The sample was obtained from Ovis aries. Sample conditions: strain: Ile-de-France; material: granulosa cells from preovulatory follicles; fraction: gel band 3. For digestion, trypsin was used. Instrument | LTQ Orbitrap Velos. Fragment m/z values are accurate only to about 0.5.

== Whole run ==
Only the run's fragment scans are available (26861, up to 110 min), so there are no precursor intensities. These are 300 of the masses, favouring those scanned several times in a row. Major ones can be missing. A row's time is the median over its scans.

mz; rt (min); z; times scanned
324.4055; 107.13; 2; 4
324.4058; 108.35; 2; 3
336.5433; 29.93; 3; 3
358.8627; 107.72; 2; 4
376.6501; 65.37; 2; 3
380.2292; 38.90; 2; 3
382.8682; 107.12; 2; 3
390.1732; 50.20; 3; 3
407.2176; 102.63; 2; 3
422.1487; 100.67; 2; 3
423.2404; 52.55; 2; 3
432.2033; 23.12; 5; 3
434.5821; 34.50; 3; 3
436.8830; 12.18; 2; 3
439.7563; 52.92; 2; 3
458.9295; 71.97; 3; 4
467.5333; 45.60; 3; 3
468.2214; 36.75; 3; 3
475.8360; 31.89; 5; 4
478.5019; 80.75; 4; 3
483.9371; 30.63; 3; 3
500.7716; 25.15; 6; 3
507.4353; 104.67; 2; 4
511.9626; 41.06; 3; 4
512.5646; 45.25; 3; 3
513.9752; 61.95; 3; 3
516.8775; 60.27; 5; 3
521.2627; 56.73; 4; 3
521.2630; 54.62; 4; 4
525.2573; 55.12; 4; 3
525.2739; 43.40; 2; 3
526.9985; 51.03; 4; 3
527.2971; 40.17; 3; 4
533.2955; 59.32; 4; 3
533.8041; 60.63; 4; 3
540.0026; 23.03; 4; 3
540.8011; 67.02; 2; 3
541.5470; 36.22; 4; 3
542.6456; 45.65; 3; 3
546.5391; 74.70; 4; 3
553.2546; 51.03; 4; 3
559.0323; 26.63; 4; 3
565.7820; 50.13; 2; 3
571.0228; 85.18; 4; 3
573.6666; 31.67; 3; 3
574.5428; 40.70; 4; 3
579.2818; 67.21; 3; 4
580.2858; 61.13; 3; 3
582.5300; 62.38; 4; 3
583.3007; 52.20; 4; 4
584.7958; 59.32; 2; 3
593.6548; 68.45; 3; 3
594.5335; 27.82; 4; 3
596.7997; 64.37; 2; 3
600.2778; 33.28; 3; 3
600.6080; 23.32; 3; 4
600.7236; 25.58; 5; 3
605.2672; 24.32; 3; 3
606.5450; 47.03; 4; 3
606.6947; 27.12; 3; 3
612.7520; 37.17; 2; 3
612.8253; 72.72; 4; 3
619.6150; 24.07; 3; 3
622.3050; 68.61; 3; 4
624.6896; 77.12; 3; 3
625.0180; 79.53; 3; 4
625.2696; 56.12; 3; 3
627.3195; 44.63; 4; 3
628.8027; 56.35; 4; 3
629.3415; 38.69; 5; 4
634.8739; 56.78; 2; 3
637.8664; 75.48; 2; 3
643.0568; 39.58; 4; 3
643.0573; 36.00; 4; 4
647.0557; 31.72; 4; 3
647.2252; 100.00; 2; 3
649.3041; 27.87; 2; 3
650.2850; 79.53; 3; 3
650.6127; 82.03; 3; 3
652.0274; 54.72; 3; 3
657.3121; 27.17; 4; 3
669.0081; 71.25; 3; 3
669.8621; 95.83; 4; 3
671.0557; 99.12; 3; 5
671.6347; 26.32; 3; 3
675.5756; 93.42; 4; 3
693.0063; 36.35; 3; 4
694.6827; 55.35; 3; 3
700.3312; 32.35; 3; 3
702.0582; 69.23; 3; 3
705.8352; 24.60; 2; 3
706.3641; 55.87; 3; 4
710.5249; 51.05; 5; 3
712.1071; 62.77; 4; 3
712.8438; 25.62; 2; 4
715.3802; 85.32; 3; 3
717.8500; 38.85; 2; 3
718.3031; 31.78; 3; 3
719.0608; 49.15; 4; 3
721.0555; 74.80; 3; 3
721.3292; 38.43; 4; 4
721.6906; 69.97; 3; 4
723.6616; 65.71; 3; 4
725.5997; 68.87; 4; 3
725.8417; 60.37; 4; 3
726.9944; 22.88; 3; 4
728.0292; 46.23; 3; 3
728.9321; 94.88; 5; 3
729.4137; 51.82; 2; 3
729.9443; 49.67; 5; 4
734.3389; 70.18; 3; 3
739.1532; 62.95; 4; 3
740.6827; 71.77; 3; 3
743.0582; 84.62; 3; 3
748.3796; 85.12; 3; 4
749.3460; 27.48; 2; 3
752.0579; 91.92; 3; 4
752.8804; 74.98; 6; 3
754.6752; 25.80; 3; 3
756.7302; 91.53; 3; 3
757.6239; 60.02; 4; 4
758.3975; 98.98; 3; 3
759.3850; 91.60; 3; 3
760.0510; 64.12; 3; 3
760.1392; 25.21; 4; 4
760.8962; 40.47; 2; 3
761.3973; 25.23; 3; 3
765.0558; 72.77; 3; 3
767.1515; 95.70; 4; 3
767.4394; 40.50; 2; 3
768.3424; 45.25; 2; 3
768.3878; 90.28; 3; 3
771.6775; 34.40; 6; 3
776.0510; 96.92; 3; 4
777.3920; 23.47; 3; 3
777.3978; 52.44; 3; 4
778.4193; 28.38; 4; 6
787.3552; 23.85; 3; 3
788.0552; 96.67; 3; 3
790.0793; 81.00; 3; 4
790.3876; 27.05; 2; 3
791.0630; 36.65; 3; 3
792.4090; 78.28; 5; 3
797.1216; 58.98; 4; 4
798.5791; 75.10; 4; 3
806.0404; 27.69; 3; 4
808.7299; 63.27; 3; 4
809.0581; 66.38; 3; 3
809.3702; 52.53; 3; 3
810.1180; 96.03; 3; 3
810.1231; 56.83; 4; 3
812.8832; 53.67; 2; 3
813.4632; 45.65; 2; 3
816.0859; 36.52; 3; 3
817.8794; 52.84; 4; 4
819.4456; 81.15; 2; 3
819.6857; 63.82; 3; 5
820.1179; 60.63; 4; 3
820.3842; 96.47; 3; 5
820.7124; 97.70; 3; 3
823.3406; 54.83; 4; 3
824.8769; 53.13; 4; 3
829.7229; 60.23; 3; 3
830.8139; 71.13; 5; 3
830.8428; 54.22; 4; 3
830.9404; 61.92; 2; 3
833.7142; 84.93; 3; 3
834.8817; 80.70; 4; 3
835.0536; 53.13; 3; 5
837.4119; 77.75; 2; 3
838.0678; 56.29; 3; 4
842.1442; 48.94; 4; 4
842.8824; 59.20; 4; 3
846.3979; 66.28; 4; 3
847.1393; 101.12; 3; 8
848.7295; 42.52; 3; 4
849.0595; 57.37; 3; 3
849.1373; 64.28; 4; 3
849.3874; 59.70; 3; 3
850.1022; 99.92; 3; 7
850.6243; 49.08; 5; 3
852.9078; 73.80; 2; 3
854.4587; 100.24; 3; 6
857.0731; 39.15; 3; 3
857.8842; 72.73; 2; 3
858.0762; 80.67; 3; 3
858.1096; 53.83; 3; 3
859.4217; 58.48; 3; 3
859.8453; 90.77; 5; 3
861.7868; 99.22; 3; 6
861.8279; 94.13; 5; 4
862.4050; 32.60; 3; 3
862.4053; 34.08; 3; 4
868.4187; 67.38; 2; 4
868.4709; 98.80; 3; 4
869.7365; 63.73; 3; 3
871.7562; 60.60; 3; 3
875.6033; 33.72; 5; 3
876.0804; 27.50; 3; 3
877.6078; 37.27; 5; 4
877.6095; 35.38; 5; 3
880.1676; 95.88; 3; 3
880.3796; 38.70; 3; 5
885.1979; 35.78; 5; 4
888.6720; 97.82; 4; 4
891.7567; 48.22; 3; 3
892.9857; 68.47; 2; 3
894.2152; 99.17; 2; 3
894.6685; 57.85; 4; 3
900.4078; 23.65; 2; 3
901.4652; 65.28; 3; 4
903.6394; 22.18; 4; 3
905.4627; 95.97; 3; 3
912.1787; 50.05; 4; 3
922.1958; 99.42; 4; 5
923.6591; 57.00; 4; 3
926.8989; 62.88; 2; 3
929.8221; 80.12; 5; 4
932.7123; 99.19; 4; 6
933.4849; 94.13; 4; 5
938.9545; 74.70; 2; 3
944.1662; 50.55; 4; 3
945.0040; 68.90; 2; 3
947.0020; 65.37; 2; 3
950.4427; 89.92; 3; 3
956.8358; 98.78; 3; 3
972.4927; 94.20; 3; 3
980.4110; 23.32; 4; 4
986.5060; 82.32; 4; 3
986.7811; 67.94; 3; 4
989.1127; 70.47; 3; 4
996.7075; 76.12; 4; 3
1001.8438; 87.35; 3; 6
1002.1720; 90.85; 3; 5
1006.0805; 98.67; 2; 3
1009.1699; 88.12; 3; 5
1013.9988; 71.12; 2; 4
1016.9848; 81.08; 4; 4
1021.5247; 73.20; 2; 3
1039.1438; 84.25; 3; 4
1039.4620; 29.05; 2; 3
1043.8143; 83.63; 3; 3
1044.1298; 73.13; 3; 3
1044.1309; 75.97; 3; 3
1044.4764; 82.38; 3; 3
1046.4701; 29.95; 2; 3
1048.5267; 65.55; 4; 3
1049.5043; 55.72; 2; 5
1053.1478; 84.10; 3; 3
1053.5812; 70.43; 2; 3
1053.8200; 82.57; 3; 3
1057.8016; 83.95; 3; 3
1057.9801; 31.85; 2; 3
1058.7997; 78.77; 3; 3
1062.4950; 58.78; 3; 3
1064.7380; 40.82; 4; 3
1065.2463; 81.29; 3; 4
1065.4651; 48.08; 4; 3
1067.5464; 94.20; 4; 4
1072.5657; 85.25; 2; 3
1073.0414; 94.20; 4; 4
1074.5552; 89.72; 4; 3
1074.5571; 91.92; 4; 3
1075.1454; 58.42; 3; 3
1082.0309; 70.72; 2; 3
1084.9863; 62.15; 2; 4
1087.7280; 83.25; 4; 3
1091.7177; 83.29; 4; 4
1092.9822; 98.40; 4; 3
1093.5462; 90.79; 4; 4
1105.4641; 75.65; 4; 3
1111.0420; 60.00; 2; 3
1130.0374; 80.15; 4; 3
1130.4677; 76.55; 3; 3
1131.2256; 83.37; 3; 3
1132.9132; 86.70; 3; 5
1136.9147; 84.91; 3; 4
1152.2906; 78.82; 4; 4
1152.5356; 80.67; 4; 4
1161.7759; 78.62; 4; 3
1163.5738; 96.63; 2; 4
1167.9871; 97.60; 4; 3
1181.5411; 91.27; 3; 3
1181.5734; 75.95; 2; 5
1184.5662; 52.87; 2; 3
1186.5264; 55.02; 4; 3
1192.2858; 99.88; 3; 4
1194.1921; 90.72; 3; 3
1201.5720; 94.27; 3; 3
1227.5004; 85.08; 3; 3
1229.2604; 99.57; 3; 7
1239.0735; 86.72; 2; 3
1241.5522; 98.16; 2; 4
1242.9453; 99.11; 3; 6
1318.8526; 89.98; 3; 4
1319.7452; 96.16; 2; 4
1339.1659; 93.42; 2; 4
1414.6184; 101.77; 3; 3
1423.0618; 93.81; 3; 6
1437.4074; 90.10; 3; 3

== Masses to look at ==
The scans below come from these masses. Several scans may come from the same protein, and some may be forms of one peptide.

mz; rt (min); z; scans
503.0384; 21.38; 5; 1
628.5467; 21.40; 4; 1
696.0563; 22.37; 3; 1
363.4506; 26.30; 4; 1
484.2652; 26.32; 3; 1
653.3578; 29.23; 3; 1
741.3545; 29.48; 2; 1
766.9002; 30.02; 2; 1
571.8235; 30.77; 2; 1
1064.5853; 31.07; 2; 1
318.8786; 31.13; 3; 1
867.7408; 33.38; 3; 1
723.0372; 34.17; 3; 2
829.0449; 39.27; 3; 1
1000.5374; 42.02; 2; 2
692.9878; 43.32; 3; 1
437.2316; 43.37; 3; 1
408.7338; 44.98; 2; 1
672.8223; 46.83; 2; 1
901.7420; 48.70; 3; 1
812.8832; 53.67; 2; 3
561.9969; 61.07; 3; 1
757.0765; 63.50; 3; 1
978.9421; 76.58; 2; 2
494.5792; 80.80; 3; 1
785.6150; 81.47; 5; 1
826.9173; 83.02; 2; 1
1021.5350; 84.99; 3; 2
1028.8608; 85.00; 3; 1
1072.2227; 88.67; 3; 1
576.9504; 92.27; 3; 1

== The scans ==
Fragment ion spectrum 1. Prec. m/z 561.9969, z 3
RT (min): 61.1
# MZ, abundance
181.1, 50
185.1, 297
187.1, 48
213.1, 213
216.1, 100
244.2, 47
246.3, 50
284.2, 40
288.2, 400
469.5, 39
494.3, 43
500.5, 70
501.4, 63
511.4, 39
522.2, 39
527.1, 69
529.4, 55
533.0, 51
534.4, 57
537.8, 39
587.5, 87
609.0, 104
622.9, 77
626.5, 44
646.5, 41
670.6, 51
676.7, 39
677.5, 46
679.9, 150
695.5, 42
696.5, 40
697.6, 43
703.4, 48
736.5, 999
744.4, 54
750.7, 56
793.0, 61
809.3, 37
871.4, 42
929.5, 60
Call: VILNAVSGFISNPKPK
Probability: 0.99
Source protein: Torsin family 1 member A (TOR1A, A0AC11AST5)
Peak identities:
- 185.1: a2
- 213.1: b2
- 244.2: y2
- 469.5: y4
- 511.4: b5
- 537.8: y10^2+
- 587.5: y11^2+
- 622.9: y12^2+
- 679.9: y13^2+
- 697.6: b7
- 736.5: y14^2+
- 793.0: y15^2+

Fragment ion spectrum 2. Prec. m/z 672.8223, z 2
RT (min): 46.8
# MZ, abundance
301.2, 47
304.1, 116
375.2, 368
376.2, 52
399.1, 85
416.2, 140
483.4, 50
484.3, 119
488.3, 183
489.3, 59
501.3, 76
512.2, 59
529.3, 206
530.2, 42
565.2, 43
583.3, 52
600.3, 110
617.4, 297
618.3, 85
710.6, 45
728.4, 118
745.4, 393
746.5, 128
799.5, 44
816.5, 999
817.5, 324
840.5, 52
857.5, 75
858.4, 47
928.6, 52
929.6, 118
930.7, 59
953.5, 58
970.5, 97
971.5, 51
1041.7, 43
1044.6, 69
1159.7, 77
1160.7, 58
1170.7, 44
Call: ANDDIAQEIAER
Probability: 0.99
Source protein: Glycosyl transferase CAP10 domain-containing protein (JEQ12_001390, A0A836AES7)
Peak identities:
- 301.2: b3
- 304.1: y2
- 375.2: y3
- 376.2: y3 iso1
- 399.1: b4-17
- 416.2: b4
- 488.3: y4
- 489.3: y4 iso1
- 501.3: a5
- 512.2: b5-17
- 529.3: b5
- 530.2: b5 iso1
- 583.3: b6-17
- 600.3: b6
- 617.4: y5
- 618.3: y5 iso1
- 728.4: b7
- 745.4: y6
- 746.5: y6 iso1
- 799.5: y7-17
- 816.5: y7
- 817.5: y7 iso1
- 840.5: b8-17
- 857.5: b8
- 858.4: b8 iso1
- 929.6: y8
- 930.7: y8 iso1
- 953.5: b9-17
- 970.5: b9
- 971.5: b9 iso1
- 1041.7: b10
- 1044.6: y9
- 1159.7: y10
- 1160.7: y10 iso1
- 1170.7: b11

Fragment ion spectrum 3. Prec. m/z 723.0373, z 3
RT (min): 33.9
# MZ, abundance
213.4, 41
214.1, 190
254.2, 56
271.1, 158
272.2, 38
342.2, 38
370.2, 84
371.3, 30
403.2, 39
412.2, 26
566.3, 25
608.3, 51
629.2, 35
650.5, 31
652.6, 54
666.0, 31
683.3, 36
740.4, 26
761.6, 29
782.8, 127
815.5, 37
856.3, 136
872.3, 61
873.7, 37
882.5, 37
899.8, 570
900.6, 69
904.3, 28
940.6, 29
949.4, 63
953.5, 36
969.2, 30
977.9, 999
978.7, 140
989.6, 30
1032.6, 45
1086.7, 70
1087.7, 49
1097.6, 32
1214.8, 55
Call: NVGVSFYADKPEVTQEQKK
Probability: 0.99
Source protein: Uncharacterized protein (ORM1, A0AC11C2U5)
Peak identities:
- 214.1: b2
- 254.2: b3-17
- 271.1: b3
- 342.2: a4
- 370.2: b4
- 371.3: b4 iso1
- 403.2: y3
- 761.6: y6
- 782.8: y13^2+
- 856.3: y14^2+
- 899.8: y15^2+
- 953.5: b9
- 977.9: y17^2+
- 989.6: y8
- 1086.7: y9
- 1087.7: y9 iso1
- 1214.8: y10

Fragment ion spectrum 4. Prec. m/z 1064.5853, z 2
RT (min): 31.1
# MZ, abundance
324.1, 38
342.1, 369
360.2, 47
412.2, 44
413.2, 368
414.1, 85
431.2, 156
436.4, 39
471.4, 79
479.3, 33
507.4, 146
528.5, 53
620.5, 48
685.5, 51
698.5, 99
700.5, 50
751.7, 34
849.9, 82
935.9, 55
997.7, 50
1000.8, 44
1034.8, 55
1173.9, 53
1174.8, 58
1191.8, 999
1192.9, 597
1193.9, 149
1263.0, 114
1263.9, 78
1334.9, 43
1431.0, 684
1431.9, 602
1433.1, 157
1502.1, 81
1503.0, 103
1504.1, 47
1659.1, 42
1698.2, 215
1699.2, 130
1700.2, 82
Call: (+42.01)-SETAPVAPAAPPPAEKTPVKK
Probability: 0.99
Source protein: Uncharacterized protein (JEQ12_010686, A0A6P3T3Z3)
Peak identities:
- 360.2: b3
- 413.2: b4-18
- 414.1: b4-18 iso1
- 431.2: b4
- 471.4: y4
- 528.5: b5
- 698.5: b7
- 700.5: y6
- 751.7: y15^2+
- 849.9: y17^2+
- 935.9: y19^2+
- 997.7: y9
- 1034.8: b11
- 1173.9: y11-18
- 1174.8: y11-17
- 1191.8: y11
- 1192.9: y11 iso1
- 1263.0: y12
- 1263.9: y12 iso1
- 1431.0: y14
- 1431.9: y14 iso1
- 1502.1: y15
- 1698.2: y17
- 1699.2: y17 iso1

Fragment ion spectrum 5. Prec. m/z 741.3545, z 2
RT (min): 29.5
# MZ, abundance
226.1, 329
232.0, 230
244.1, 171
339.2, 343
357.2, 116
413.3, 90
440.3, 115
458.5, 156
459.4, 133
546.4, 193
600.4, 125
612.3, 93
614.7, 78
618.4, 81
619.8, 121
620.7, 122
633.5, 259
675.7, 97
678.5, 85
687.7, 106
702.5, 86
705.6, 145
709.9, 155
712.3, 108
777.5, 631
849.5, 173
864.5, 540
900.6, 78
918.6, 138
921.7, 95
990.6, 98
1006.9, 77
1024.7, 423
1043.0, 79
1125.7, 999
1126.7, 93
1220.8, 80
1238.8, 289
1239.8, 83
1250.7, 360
Call: (+57.02)-VSITC(+57.02)SGSSSNIGR
Probability: 0.70
Other candidates: other - 0.30
Source protein: Uncharacterized protein (A0AC11CP74), if the peptide is right
Peak identities:
- 226.1: b2-18
- 339.2: b3-18
- 357.2: b3
- 440.3: b4-18
- 458.5: b4
- 459.4: y4
- 546.4: y5
- 600.4: b5-18
- 618.4: b5
- 633.5: y6
- 702.5: y7-18
- 705.6: b6
- 777.5: y8
- 849.5: b8
- 864.5: y9
- 918.6: b9-18
- 1024.7: y10
- 1125.7: y11
- 1126.7: y11 iso1
- 1238.8: y12
- 1239.8: y12 iso1
- 1250.7: b12

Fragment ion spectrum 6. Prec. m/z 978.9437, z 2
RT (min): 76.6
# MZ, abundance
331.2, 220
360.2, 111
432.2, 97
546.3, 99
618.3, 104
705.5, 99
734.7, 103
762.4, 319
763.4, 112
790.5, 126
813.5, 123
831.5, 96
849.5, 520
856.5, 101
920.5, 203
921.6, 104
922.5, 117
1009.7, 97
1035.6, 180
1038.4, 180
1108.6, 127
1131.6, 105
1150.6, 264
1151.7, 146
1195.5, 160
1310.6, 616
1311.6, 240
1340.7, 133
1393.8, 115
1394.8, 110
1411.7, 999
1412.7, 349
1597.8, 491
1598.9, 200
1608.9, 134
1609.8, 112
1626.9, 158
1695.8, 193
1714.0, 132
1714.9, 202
Call: VFIWTC(+57.02)DDASGSTWSPK
Probability: 0.99
Source protein: SEC13 homolog, nuclear pore and COPII coat complex component (SEC13, A0AC11D7E2)
Peak identities:
- 331.2: y3
- 360.2: b3
- 546.3: b4
- 618.3: y5
- 705.5: y6
- 762.4: y7
- 763.4: y7 iso1
- 790.5: y14-18^2+ or b6-17
- 831.5: y8-18
- 849.5: y8
- 920.5: y9
- 921.6: y9 iso1
- 922.5: b7
- 1035.6: y10
- 1108.6: b9
- 1150.6: y11
- 1151.7: y11 iso1
- 1195.5: b10
- 1310.6: y12
- 1311.6: y12 iso1
- 1411.7: y13
- 1412.7: y13 iso1
- 1597.8: y14
- 1598.9: y14 iso1
- 1626.9: b14
- 1695.8: b15-18

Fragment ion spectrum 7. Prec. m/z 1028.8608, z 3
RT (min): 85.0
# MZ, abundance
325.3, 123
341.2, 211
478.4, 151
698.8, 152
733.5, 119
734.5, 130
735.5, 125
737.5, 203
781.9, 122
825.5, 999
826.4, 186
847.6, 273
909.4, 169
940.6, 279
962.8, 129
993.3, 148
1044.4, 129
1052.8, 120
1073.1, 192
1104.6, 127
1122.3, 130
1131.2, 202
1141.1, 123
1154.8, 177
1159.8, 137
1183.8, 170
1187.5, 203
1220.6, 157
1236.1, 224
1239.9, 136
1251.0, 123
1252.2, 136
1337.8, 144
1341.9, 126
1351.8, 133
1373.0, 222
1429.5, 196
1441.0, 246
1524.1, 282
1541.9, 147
Call: none found

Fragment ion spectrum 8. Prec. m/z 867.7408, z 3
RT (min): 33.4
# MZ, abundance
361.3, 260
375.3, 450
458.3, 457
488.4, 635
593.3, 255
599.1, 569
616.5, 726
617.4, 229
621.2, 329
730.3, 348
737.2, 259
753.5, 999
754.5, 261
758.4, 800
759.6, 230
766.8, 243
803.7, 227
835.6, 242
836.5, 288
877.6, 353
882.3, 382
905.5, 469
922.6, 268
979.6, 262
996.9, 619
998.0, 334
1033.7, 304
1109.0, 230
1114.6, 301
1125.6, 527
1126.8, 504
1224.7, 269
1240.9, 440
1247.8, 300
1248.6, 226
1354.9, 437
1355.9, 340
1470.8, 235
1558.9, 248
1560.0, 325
Call: ADRDYHFKVDNDENEHQLSLR
Probability: 0.99
Source protein: Nucleophosmin (JEQ12_006730, A0A836CU48)
Peak identities:
- 375.3: y3
- 458.3: b4
- 488.4: y4
- 593.3: a5
- 616.5: y5
- 617.4: y5 iso1
- 621.2: y10^2+ or b5
- 753.5: y6
- 754.5: y6 iso1
- 758.4: b6
- 759.6: b6 iso1
- 803.7: b13^2+
- 905.5: b7
- 922.6: y15^2+
- 979.6: y8-17
- 1033.7: b8
- 1125.6: y9
- 1247.8: b10
- 1354.9: y11
- 1355.9: y11 iso1

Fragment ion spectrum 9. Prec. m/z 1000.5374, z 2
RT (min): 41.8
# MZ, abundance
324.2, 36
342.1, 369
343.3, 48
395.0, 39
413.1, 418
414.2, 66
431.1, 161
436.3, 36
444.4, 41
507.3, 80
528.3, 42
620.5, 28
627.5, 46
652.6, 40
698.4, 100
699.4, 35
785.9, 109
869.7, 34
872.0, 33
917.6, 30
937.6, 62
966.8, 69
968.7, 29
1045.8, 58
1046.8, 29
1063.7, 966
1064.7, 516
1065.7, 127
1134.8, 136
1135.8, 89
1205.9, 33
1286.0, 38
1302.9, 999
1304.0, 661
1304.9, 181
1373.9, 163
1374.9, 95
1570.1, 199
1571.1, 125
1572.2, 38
Against scan 4, the neutral mass is about 128.10 Da lighter. Recurring here: that scan's b4, b5 and b7. Shifted by that mass: scan 4's y9 to 869.7 (y8 here), y11 to 1063.7 (y10 here), y12 to 1134.8 (y11 here), y14 to 1302.9 (y13 here), y15 to 1373.9 (y14 here).
Call: (+42.01)-SETAPVAPAAPPPAEKTPVK
Probability: 0.99
Source protein: Uncharacterized protein (JEQ12_010686, A0A6P3T3Z3)
Peak identities:
- 342.1: b3-18
- 413.1: b4-18
- 414.2: b4-18 iso1
- 431.1: b4
- 444.4: y4
- 528.3: b5
- 627.5: b6
- 698.4: b7
- 699.4: b7 iso1
- 785.9: y16^2+
- 869.7: y8
- 872.0: y18^2+
- 937.6: b10
- 966.8: y9
- 1045.8: y10-18
- 1063.7: y10
- 1064.7: y10 iso1
- 1134.8: y11
- 1135.8: y11 iso1
- 1205.9: y12
- 1286.0: y13-17
- 1302.9: y13
- 1304.0: y13 iso1
- 1373.9: y14
- 1374.9: y14 iso1
- 1570.1: y16
- 1571.1: y16 iso1

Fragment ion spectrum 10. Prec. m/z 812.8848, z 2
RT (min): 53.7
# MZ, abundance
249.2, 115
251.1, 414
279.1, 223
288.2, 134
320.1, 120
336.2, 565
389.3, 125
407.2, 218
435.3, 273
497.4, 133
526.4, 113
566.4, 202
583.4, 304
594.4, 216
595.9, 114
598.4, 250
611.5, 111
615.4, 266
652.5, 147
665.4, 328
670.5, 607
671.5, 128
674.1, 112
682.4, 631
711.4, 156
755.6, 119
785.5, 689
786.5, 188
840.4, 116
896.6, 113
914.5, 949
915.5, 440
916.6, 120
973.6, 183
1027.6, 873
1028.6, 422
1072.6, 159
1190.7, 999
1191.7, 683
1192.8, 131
Call: DYGVYLEDSGHTLR
Probability: 0.99
Source protein: thioredoxin-dependent peroxiredoxin (JEQ12_019750, A0A6P7DLD5)
Peak identities:
- 251.1: a2
- 279.1: b2
- 288.2: y2
- 336.2: b3
- 389.3: y3
- 407.2: a4
- 435.3: b4
- 526.4: y4
- 566.4: y5-17
- 583.4: y5
- 595.9: y10^2+
- 598.4: b5
- 652.5: y6-18
- 670.5: y6
- 671.5: y6 iso1
- 674.1: y12^2+
- 711.4: b6
- 755.6: y13^2+
- 785.5: y7
- 786.5: y7 iso1
- 840.4: b7
- 896.6: y8-18
- 914.5: y8
- 915.5: y8 iso1
- 1027.6: y9
- 1028.6: y9 iso1
- 1190.7: y10
- 1191.7: y10 iso1

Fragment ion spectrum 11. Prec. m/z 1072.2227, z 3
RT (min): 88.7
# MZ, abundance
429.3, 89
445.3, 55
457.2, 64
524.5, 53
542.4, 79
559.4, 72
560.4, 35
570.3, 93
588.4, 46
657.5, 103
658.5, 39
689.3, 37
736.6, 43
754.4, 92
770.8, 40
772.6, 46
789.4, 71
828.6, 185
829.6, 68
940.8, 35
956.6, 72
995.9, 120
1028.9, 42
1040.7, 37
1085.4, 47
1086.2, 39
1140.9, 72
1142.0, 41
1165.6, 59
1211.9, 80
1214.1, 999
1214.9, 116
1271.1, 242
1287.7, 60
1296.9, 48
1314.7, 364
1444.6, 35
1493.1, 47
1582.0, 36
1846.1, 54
Call: ETPFLSNPGTNLVFEDEIAALQPEVDKLK
Probability: 0.90
Source protein: 5'-nucleotidase ecto (NT5E, A0AC11AXC4)
Peak identities:
- 457.2: b4-18
- 570.3: b5-18
- 588.4: b5
- 657.5: b6-18
- 658.5: b6-18 iso1
- 772.6: b7-17
- 789.4: b7
- 828.6: y7
- 829.6: y7 iso1
- 956.6: y8
- 995.9: y27^3+
- 1140.9: y10
- 1142.0: y10 iso1
- 1165.6: y21^2+
- 1211.9: y11
- 1214.1: y22^2+
- 1271.1: y23^2+
- 1314.7: y24^2+
- 1444.6: y26^2+
- 1493.1: y27^2+

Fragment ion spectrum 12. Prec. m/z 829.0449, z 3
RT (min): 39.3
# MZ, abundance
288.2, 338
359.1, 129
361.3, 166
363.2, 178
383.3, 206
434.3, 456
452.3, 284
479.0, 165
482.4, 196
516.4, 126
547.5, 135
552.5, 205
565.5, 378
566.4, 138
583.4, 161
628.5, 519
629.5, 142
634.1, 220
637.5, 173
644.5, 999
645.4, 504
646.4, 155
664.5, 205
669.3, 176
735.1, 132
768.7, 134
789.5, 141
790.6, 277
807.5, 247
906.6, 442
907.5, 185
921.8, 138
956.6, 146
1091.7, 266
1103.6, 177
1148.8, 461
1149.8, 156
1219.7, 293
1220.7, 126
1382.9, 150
Call: TREEEC(+71.04)HFYAGGQVYPGEVSR
Probability: 0.70
Other candidates: other - 0.30
Source protein: thioredoxin-dependent peroxiredoxin (JEQ12_019750, A0A6P7DLD5), if the peptide is right
Peak identities:
- 361.3: y3
- 516.4: b4
- 547.5: y5
- 552.5: b8^2+
- 628.5: b5-17
- 629.5: b5-17 iso1
- 634.1: b9^2+
- 644.5: y6
- 669.3: b10^2+
- 789.5: y7-18
- 790.6: b13^2+
- 807.5: y7
- 906.6: y8
- 907.5: y8 iso1
- 921.8: b15^2+
- 956.6: b7
- 1091.7: y10
- 1103.6: b8
- 1148.8: y11
- 1149.8: y11 iso1
- 1219.7: y12
- 1220.7: y12 iso1
- 1382.9: y13

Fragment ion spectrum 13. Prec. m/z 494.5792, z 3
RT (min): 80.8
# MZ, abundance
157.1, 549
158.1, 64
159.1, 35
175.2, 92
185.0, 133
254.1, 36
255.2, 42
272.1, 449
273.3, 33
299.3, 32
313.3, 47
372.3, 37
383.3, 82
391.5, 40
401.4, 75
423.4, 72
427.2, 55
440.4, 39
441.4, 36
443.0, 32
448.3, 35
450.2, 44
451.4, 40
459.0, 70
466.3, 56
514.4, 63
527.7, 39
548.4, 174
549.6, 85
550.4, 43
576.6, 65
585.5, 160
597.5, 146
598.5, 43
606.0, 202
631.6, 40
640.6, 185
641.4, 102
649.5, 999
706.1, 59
Call: AIQAAFFYFEPR, carrying a sodium ion in place of a proton (+21.982 Da) at an undetermined site
Probability: 0.90
Source protein: Uncharacterized protein (ORM1, A0AC11C2U5)
Peak identities:
- 157.1: a2 or y1-18
- 175.2: y1
- 185.0: b2
- 255.2: y2-17
- 272.1: y2
- 313.3: b3
- 423.4: y3
- 514.4: y7^2+
- 585.5: y9^2+
- 606.0: b10^2+
- 640.6: y10-18^2+
- 649.5: y10^2+
- 706.1: y11^2+

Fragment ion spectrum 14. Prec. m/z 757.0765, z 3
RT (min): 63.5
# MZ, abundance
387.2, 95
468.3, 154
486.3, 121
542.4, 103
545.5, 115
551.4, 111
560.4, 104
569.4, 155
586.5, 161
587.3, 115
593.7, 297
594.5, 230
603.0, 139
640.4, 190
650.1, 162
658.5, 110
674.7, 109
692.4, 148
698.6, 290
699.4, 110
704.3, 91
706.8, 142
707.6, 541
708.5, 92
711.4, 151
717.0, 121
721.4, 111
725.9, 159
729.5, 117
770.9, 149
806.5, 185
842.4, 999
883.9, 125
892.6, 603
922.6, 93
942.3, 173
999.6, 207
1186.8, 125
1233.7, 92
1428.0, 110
Call: ASIDVTAATENIKLPNAGTQVR
Probability: 0.90
Source protein: Integrin subunit alpha 6 (ITGA6, A0AC11AQH0)
Peak identities:
- 387.2: b4
- 468.3: b5-18
- 486.3: b5
- 542.4: y5-18 or y10^2+
- 560.4: y5
- 569.4: b6-18
- 593.7: b12^2+
- 640.4: b7-18
- 658.5: b7
- 711.4: b8-18 or y13-18^2+
- 729.5: b8
- 770.9: y14^2+
- 806.5: y15^2+
- 842.4: y8 or y16^2+
- 892.6: y17^2+
- 942.3: y18^2+
- 999.6: y19^2+
- 1186.8: b12
- 1428.0: b14

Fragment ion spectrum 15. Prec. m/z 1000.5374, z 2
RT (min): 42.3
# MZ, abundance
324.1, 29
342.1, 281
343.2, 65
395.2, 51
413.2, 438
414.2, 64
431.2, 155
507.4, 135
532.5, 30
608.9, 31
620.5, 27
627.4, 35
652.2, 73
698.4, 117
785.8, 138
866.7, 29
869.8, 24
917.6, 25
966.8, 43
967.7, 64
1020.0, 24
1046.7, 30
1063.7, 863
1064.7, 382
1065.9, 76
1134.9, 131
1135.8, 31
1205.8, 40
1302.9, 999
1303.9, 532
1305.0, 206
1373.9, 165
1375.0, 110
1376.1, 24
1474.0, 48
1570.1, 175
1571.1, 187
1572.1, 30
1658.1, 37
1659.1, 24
The same precursor as scan 9. Shared peaks include that scan's y9, y10, y11, y12, y13, y14, y16 and y16^2+.
Call: (+42.01)-SETAPVAPAAPPPAEKTPVK
Probability: 0.90
Source protein: Uncharacterized protein (JEQ12_010686, A0A6P3T3Z3)
Peak identities:
- 342.1: b3-18
- 413.2: b4-18
- 431.2: b4
- 532.5: y10^2+
- 627.4: b6
- 652.2: y13^2+
- 698.4: b7
- 785.8: y16^2+
- 866.7: b9
- 869.8: y8
- 966.8: y9
- 1046.7: y10-17
- 1063.7: y10
- 1064.7: y10 iso1
- 1134.9: y11
- 1135.8: y11 iso1
- 1205.8: y12
- 1302.9: y13
- 1303.9: y13 iso1
- 1373.9: y14
- 1375.0: y14 iso1
- 1570.1: y16
- 1571.1: y16 iso1
- 1658.1: b17
- 1659.1: b17 iso1

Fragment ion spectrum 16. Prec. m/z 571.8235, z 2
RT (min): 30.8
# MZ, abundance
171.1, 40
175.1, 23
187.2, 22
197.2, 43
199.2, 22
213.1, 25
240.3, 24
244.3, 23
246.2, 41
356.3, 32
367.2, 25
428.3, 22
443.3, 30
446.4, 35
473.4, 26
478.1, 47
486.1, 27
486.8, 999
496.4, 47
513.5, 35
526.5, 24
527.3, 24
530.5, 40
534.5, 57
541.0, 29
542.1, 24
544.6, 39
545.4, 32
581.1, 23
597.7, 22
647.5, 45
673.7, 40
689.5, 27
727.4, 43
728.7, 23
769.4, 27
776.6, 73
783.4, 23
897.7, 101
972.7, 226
Call: AVPVESSVQKV
Probability: 0.95
Source protein: Solute carrier family 35 member B2 (SLC35B2, A0AC11CLF4)
Peak identities:
- 240.3: a3
- 246.2: y2
- 356.3: y3-18
- 367.2: b4
- 473.4: y4
- 486.8: y9^2+
- 496.4: b5
- 647.5: y6
- 776.6: y7
- 897.7: b9
- 972.7: y9

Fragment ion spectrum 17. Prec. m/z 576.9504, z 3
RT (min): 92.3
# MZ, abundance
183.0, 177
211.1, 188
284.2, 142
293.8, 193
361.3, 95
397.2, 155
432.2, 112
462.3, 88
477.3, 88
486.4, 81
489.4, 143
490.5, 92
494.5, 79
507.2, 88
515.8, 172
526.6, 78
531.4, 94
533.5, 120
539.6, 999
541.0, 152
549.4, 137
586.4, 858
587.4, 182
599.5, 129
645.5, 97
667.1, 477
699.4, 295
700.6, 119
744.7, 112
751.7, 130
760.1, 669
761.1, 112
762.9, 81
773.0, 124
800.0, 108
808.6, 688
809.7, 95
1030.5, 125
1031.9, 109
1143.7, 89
Call: IPWSDFFDLPSLNR with a sodium ion in place of a proton (+21.982 Da); the site is not settled
Probability: 0.40
Other candidates: other - 0.60
Source protein: GDP-fucose protein O-fucosyltransferase 2 (JEQ12_001903, A0A836AQF4), if the peptide is right
Peak identities:
- 183.0: a2
- 211.1: b2
- 293.8: y5^2+
- 397.2: b3
- 489.4: y4
- 515.8: b8^2+
- 586.4: y5
- 587.4: y5 iso1
- 667.1: y11^2+
- 699.4: y6
- 760.1: y12^2+
- 808.6: y13^2+
- 1030.5: b8
- 1143.7: b9

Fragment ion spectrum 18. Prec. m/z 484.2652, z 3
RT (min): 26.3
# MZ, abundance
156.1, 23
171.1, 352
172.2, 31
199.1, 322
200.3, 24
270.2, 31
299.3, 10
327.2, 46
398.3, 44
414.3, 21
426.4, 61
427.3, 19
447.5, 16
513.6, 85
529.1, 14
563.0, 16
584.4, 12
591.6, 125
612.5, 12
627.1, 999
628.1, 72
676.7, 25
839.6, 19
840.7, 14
Call: VVAGVASALAHRYH
Probability: 0.90
Source protein: Hemoglobin subunit beta-C (HBBC, P68056) (or a close relative)
Peak identities:
- 156.1: y1
- 171.1: a2
- 199.1: b2
- 270.2: b3
- 327.2: b4
- 398.3: a5
- 426.4: b5
- 427.3: b5 iso1
- 513.6: y9^2+
- 584.4: b7
- 591.6: y11^2+
- 627.1: y12^2+
- 676.7: y13^2+
- 839.6: b10

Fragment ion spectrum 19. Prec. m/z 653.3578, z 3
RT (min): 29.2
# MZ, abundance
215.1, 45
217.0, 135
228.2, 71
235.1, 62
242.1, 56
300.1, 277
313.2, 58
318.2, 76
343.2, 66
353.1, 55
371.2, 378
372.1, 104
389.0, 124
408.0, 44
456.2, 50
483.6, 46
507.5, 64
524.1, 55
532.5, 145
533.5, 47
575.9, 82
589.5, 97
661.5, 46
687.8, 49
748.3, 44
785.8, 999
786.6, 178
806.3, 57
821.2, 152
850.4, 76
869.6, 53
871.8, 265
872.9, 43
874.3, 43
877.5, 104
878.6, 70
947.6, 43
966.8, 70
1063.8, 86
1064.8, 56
Against scan 9, this peptide measures about 42.01 Da lighter. The peaks in common include scan 9's y8, y10, y16^2+ and y18^2+. Moved by the same mass: scan 9's b4 to 389.0.
Call: SETAPVAPAAPPPAEKTPVK
Probability: 0.90
Source protein: Uncharacterized protein (JEQ12_010686, A0A6P3T3Z3)
Peak identities:
- 217.0: b2
- 228.2: y2-18
- 300.1: b3-18
- 318.2: b3
- 343.2: y3
- 371.2: b4-18
- 372.1: b4-18 iso1
- 389.0: b4
- 532.5: y10^2+
- 687.8: y14^2+
- 785.8: y16^2+
- 806.3: b9-18
- 821.2: y17^2+
- 869.6: y8
- 871.8: y18^2+
- 877.5: b10-18
- 878.6: b10-18 iso1
- 1063.8: y10
- 1064.8: y10 iso1

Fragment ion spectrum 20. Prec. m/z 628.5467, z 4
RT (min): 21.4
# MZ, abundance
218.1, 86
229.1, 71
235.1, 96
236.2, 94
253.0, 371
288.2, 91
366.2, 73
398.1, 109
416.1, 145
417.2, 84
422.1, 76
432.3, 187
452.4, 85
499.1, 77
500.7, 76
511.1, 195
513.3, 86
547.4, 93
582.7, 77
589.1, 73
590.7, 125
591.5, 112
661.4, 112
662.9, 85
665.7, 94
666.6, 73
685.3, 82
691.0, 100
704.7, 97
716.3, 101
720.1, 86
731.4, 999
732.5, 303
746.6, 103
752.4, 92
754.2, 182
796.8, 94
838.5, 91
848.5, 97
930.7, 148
Call: DHYDATYHKAEIHAQPSDKER
Probability: 0.90
Source protein: Integrin subunit alpha 6 (ITGA6, A0AC11AQH0)
Peak identities:
- 235.1: b2-18
- 253.0: b2
- 366.2: y6^2+
- 398.1: b3-18
- 416.1: b3
- 432.3: y3
- 513.3: b4-18
- 547.4: y4
- 590.7: y10^2+
- 661.4: y17^3+
- 685.3: b6-18
- 691.0: y12^2+
- 731.4: y6
- 732.5: y6 iso1
- 930.7: b16-18^2+ or y8

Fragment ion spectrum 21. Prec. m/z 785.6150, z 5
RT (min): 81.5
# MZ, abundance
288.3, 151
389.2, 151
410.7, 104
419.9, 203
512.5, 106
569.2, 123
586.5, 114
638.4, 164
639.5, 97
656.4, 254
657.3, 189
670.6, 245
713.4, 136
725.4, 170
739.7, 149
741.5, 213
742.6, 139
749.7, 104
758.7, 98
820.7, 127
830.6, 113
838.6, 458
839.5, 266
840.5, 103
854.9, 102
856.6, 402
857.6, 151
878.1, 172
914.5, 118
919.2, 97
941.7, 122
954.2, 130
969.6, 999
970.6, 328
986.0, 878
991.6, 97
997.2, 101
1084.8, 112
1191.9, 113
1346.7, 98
Call: RQGGLGSISIPLLADLNHQISKDYGVYLEDSGHTLR via the M+1 peak
Probability: 0.90
Source protein: thioredoxin-dependent peroxiredoxin (JEQ12_019750, A0A6P7DLD5)
Peak identities:
- 288.3: y2
- 389.2: y3
- 512.5: b5
- 638.4: b7-18
- 656.4: b7
- 670.6: y6
- 838.6: b9-18
- 856.6: b9
- 857.6: b9 iso1
- 878.1: y23^3+
- 914.5: y8
- 969.6: b10
- 970.6: b10 iso1
- 986.0: b19^2+
- 1346.7: y12

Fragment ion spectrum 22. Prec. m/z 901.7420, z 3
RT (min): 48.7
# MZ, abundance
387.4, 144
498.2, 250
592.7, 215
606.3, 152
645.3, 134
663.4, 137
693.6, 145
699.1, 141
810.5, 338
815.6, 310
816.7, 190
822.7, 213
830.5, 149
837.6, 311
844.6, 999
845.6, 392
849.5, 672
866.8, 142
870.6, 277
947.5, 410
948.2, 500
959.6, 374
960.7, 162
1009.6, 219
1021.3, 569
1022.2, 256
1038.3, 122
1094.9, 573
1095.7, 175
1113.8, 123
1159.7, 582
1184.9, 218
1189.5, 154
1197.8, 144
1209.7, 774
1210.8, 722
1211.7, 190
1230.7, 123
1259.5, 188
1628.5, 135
Call: GEVTEM(+15.99)FSYEESNPKDPAAVTETR
Probability: 0.99
Source protein: Minor histocompatibility antigen H13 (JEQ12_004533, A0A835ZU79)
Peak identities:
- 387.4: b4
- 498.2: b5-18
- 645.3: b6-18
- 663.4: b6
- 693.6: y13^2+
- 810.5: b7
- 822.7: y15^2+
- 844.6: y8
- 845.6: y8 iso1
- 947.5: y17^2+
- 959.6: y9
- 960.7: y9 iso1
- 1021.3: y18^2+
- 1094.9: y19^2+
- 1184.9: y11
- 1189.5: b10
- 1209.7: y21^2+
- 1259.5: y22^2+

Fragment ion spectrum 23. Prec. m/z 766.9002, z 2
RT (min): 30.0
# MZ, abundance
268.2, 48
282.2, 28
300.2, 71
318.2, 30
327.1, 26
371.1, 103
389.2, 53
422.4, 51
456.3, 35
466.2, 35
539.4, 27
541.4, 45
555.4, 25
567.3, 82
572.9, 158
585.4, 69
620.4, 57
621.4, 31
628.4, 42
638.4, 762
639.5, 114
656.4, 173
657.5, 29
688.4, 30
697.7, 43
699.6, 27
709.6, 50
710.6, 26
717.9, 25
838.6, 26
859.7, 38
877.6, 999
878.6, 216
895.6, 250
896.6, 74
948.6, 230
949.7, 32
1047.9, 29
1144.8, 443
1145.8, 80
Relative to scan 19, this peptide measures about 425.27 Da lighter. The peaks in common include scan 19's b3 and b4. Shifted by that mass, divided by the ion's charge: that scan's y10 to 638.4 (y6 here), y16^2+ to 572.9 (y12^2+ here).
Call: SETAPVAPAAPPPAEK
Probability: 0.99
Source protein: Uncharacterized protein (JEQ12_010686, A0A6P3T3Z3)
Peak identities:
- 300.2: b3-18
- 318.2: b3
- 371.1: b4-18
- 389.2: b4
- 541.4: y5
- 567.3: b6-18
- 572.9: y12^2+
- 585.4: b6
- 620.4: y6-18
- 628.4: a7
- 638.4: y6
- 639.5: y6 iso1
- 656.4: b7
- 657.5: b7 iso1
- 709.6: y7
- 710.6: y7 iso1
- 877.6: y9
- 878.6: y9 iso1
- 895.6: b10
- 896.6: b10 iso1
- 948.6: y10
- 949.7: y10 iso1
- 1144.8: y12
- 1145.8: y12 iso1

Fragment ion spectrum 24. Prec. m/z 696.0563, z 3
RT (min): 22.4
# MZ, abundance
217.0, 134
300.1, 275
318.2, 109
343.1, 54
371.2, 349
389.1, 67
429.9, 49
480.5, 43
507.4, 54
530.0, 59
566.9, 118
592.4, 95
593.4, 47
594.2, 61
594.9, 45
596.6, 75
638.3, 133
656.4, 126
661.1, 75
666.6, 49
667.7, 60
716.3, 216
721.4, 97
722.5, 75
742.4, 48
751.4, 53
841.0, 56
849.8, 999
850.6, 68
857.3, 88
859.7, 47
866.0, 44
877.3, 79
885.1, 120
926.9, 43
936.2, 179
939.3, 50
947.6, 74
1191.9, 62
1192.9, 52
Relative to scan 4, the neutral mass is about 42.01 Da lighter. Shared peaks include scan 4's y11, y15^2+ and y17^2+. Shifted by that mass: scan 4's b3 to 318.2, b4 to 389.1, b7 to 656.4.
Call: SETAPVAPAAPPPAEKTPVKK
Probability: 0.90
Source protein: Uncharacterized protein (JEQ12_010686, A0A6P3T3Z3)
Peak identities:
- 217.0: b2
- 300.1: b3-18
- 318.2: b3
- 371.2: b4-18
- 389.1: b4
- 566.9: y17^3+
- 596.6: y11^2+
- 638.3: b7-18
- 656.4: b7
- 667.7: y13^2+
- 716.3: y14^2+
- 742.4: y15-18^2+
- 751.4: y15^2+
- 849.8: y17^2+
- 857.3: b18^2+
- 885.1: y18^2+
- 1191.9: y11
- 1192.9: y11 iso1

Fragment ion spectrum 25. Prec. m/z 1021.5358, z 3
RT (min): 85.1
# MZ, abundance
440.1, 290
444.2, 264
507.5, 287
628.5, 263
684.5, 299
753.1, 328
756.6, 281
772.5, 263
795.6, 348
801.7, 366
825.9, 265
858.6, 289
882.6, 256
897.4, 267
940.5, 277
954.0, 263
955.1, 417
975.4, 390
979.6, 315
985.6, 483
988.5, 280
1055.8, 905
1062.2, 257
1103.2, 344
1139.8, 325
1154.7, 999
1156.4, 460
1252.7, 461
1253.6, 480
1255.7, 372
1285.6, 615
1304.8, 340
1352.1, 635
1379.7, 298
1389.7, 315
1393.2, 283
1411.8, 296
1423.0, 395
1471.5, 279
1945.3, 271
Call: NIILEEGKEILVGDVGQTVDDPYATFVK
Probability: 0.90
Source protein: Cofilin-1 (CFL1, Q6B7M7)
Peak identities:
- 628.5: y11^2+
- 684.5: a6
- 897.4: b8 or y17-18^2+
- 940.5: y8
- 954.0: y18-18^2+ or y18-17^2+
- 955.1: b18^2+
- 1055.8: y9
- 1062.2: b20^2+
- 1139.8: b10
- 1154.7: y10
- 1252.7: b11
- 1255.7: y11
- 1285.6: b24^2+
- 1352.1: b12

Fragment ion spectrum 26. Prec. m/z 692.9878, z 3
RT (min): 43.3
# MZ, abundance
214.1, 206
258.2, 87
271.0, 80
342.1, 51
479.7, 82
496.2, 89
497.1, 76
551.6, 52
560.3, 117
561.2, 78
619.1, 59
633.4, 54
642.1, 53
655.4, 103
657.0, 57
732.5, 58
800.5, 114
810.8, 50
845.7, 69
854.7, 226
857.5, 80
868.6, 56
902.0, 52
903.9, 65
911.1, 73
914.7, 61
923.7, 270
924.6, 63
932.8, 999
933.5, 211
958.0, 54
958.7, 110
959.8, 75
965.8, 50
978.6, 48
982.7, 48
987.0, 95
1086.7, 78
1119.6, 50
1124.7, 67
Relative to scan 3, this peptide measures about 90.15 Da lighter. Recurring here: that scan's b2 and b3. Moved by the same mass, divided by the ion's charge: scan 3's y14^2+ to 810.8 (y13^2+ here), y15^2+ to 854.7 (y14^2+ here), y17^2+ to 932.8 (y16^2+ here).
Call: NVGVSFYADKPEVTQEQK with a calcium ion in place of two protons (+37.947 Da) (unlocalised)
Probability: 0.90
Source protein: Uncharacterized protein (ORM1, A0AC11C2U5)
Peak identities:
- 214.1: b2
- 258.2: y2-17
- 271.0: b3
- 479.7: y8^2+
- 496.2: b9^2+
- 560.3: b10^2+
- 633.4: y5
- 655.4: y17^3+ or y11^2+
- 732.5: y6
- 810.8: y13^2+
- 854.7: y14^2+
- 902.0: b16^2+
- 903.9: y15^2+
- 923.7: y16-18^2+
- 932.8: y16^2+
- 958.7: y8
- 959.8: y8 iso1
- 965.8: b17^2+
- 1086.7: y9
- 1119.6: b10

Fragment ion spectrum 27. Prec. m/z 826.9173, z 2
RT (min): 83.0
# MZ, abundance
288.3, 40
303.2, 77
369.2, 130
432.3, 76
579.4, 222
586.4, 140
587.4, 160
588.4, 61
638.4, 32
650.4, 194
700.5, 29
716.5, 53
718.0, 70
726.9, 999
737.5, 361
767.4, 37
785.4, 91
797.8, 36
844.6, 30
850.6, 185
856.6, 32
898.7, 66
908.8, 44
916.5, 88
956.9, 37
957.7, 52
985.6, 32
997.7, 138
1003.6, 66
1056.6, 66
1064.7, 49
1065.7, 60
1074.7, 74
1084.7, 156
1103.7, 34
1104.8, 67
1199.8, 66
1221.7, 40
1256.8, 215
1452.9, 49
Call: SLPVGDSFLSAFEQR
Probability: 0.99
Source protein: Uncharacterized protein (C8G, A0AC11AMU1)
Peak identities:
- 303.2: y2
- 432.3: y3
- 579.4: y4
- 638.4: b7-18
- 650.4: y5
- 718.0: y13-18^2+
- 726.9: y13^2+
- 737.5: y6
- 785.4: b8-18
- 850.6: y7
- 898.7: b9-18
- 916.5: b9
- 985.6: b10-18
- 997.7: y8
- 1003.6: b10
- 1056.6: b11-18
- 1074.7: b11
- 1084.7: y9
- 1199.8: y10
- 1221.7: b12
- 1256.8: y11
- 1452.9: y13

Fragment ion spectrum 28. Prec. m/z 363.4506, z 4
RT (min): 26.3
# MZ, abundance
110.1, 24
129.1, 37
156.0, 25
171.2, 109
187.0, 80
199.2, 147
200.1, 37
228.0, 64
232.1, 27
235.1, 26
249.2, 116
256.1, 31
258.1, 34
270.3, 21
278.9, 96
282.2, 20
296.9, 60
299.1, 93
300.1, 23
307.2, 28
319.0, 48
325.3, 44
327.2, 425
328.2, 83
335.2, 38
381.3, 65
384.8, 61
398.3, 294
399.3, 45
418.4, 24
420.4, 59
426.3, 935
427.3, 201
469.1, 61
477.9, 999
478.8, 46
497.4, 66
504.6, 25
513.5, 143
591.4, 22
The same neutral mass as scan 18, at another charge and at about the same time. The peaks in common include scan 18's b2, b3, b4, b5, y1, y9^2+ and y11^2+.
Call: VVAGVASALAHRYH
Probability: 0.90
Source protein: Hemoglobin subunit beta-C (HBBC, P68056) (or a close relative)
Peak identities:
- 110.1: immonium H
- 156.0: y1
- 171.2: a2
- 199.2: b2
- 249.2: b6^2+
- 270.3: b3
- 299.1: a4
- 327.2: b4
- 398.3: a5
- 426.3: b5
- 427.3: b5 iso1
- 477.9: y8^2+
- 497.4: b6
- 513.5: y9^2+
- 591.4: y11^2+

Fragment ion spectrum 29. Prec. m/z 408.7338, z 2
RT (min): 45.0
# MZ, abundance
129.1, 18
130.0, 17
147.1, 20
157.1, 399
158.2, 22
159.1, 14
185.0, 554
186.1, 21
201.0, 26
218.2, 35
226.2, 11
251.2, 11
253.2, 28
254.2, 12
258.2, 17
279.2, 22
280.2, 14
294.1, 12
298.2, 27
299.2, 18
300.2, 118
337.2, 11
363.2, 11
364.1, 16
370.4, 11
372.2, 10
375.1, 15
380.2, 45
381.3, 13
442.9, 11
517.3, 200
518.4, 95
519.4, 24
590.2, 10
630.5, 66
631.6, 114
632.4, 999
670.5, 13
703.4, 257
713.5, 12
Call: LADIWAK
Probability: 0.85
Other candidates: other - 0.15
Source protein: 7-dehydrocholesterol reductase (JEQ12_011358, A0A835ZV34)
Peak identities:
- 157.1: a2
- 185.0: b2
- 201.0: y2-17
- 218.2: y2
- 300.2: b3
- 517.3: y4
- 632.4: y5
- 703.4: y6

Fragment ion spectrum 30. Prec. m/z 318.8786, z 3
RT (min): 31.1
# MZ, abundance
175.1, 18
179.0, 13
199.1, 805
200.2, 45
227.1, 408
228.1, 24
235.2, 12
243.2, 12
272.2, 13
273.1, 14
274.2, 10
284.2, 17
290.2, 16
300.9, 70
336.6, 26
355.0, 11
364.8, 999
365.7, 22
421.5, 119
Call: LLGGLAVRR
Probability: 0.65
Other candidates: other - 0.35
Source protein: Uncharacterized protein (RPS3, A0AC11AX48), if the peptide is right
Peak identities:
- 199.1: a2
- 227.1: b2
- 364.8: y7^2+
- 421.5: y8^2+

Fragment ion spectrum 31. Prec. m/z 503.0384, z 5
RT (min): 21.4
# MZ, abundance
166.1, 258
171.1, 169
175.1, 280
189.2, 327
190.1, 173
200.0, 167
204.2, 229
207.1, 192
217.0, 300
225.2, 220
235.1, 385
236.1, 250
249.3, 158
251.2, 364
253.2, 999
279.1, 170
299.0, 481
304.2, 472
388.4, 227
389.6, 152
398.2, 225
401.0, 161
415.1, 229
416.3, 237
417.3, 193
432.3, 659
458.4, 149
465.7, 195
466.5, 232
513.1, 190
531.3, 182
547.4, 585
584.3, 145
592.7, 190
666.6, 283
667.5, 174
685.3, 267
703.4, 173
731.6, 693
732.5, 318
The same neutral mass as scan 20, at another charge and at about the same time. The peaks in common include that scan's b2, b3, y3, y4 and y6.
Call: DHYDATYHKAEIHAQPSDKER
Probability: 0.99
Source protein: Integrin subunit alpha 6 (ITGA6, A0AC11AQH0)
Peak identities:
- 175.1: y1
- 225.2: a2
- 253.2: b2
- 304.2: y2
- 398.2: b3-18
- 416.3: b3
- 432.3: y3
- 531.3: b4
- 547.4: y4
- 584.3: b5-18
- 666.6: b11^2+
- 685.3: b6-18
- 703.4: b6
- 731.6: y6
- 732.5: y6 iso1

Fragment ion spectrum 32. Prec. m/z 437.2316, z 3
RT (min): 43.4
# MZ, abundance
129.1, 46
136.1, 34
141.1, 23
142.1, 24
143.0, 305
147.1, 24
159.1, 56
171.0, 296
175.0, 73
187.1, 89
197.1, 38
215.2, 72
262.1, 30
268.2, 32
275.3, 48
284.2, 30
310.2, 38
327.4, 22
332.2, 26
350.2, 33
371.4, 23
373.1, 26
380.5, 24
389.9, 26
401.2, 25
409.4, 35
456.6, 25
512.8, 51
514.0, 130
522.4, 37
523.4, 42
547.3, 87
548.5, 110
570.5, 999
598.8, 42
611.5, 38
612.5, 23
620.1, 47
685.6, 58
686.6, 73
Call: AVLFC(+57.02)LSEDKK
Probability: 0.80
Other candidates: other - 0.20
Source protein: Cofilin-1 (CFL1, Q6B7M7), if the peptide is right
Peak identities:
- 143.0: a2
- 147.1: y1
- 171.0: b2
- 275.3: y2
- 284.2: b3
- 514.0: y8^2+
- 570.5: y9^2+
- 620.1: y10^2+

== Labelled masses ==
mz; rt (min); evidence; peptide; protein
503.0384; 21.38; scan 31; DHYDATYHKAEIHAQPSDKER; ITGA6
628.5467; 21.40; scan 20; DHYDATYHKAEIHAQPSDKER; ITGA6
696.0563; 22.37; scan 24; SETAPVAPAAPPPAEKTPVKK; Uncharacterized protein (A0A6P3T3Z3)
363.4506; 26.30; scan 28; VVAGVASALAHRYH; HBBC (or a close relative)
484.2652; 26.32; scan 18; VVAGVASALAHRYH; HBBC (or a close relative)
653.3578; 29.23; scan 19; SETAPVAPAAPPPAEKTPVK; Uncharacterized protein (A0A6P3T3Z3)
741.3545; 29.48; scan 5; (+57.02)-VSITC(+57.02)SGSSSNIGR (uncertain); Uncharacterized protein (A0AC11CP74), if the peptide is right
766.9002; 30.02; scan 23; SETAPVAPAAPPPAEK; Uncharacterized protein (A0A6P3T3Z3)
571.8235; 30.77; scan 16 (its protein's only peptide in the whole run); AVPVESSVQKV; SLC35B2 (rests on one peptide)
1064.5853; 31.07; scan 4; (+42.01)-SETAPVAPAAPPPAEKTPVKK; Uncharacterized protein (A0A6P3T3Z3)
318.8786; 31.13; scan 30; LLGGLAVRR (uncertain); RPS3, if the peptide is right
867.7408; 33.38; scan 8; ADRDYHFKVDNDENEHQLSLR; Nucleophosmin (A0A836CU48)
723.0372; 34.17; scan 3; NVGVSFYADKPEVTQEQKK; ORM1
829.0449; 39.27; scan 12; TREEEC(+71.04)HFYAGGQVYPGEVSR (uncertain); thioredoxin-dependent peroxiredoxin (A0A6P7DLD5), if the peptide is right
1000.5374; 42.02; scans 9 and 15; (+42.01)-SETAPVAPAAPPPAEKTPVK; Uncharacterized protein (A0A6P3T3Z3)
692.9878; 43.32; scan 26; NVGVSFYADKPEVTQEQK, carrying a calcium ion in place of two protons (+37.947 Da) at an undetermined site; ORM1
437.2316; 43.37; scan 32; AVLFC(+57.02)LSEDKK (uncertain); CFL1, if the peptide is right
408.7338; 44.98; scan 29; LADIWAK; 7-dehydrocholesterol reductase (A0A835ZV34)
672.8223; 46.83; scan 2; ANDDIAQEIAER; Glycosyl transferase CAP10 domain-containing protein (A0A836AES7)
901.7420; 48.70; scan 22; GEVTEM(+15.99)FSYEESNPKDPAAVTETR; Minor histocompatibility antigen H13 (A0A835ZU79)
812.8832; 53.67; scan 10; DYGVYLEDSGHTLR; thioredoxin-dependent peroxiredoxin (A0A6P7DLD5)
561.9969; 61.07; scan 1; VILNAVSGFISNPKPK; TOR1A
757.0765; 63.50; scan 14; ASIDVTAATENIKLPNAGTQVR; ITGA6
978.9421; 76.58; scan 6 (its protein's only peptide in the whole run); VFIWTC(+57.02)DDASGSTWSPK; SEC13 (rests on one peptide)
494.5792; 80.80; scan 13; AIQAAFFYFEPR with a sodium ion in place of a proton (+21.982 Da); the site is not settled; ORM1
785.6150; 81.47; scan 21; RQGGLGSISIPLLADLNHQISKDYGVYLEDSGHTLR via the M+1 peak; thioredoxin-dependent peroxiredoxin (A0A6P7DLD5)
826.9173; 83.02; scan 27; SLPVGDSFLSAFEQR; C8G
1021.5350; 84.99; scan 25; NIILEEGKEILVGDVGQTVDDPYATFVK; CFL1
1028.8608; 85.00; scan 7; unknown; -
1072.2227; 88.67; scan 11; ETPFLSNPGTNLVFEDEIAALQPEVDKLK; NT5E
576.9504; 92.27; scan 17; IPWSDFFDLPSLNR with a sodium ion in place of a proton (+21.982 Da); the site is not settled (only a guess); GDP-fucose protein O-fucosyltransferase 2 (A0A836AQF4), if the peptide is right

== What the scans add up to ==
- Scans 3, 13 and 26: 3 peptides of Uncharacterized protein (ORM1, A0AC11C2U5). These scans cover residues 62-73 and 140-158 of its 202 residues.
- Scans 4, 9, 15, 19, 23 and 24: 3 peptides of Uncharacterized protein (JEQ12_010686, A0A6P3T3Z3). These scans cover residues 2-22 of its 221 residues.
- Scans 10 and 21: 2 peptides of thioredoxin-dependent peroxiredoxin (JEQ12_019750, A0A6P7DLD5). These scans cover residues 167-202 of its 273 residues. Scan 12 may belong here too.
- Scans 14, 20 and 31: 2 peptides of Integrin subunit alpha 6 (ITGA6, A0AC11AQH0). These scans cover residues 977-998 and 1048-1068 of its 1073 residues.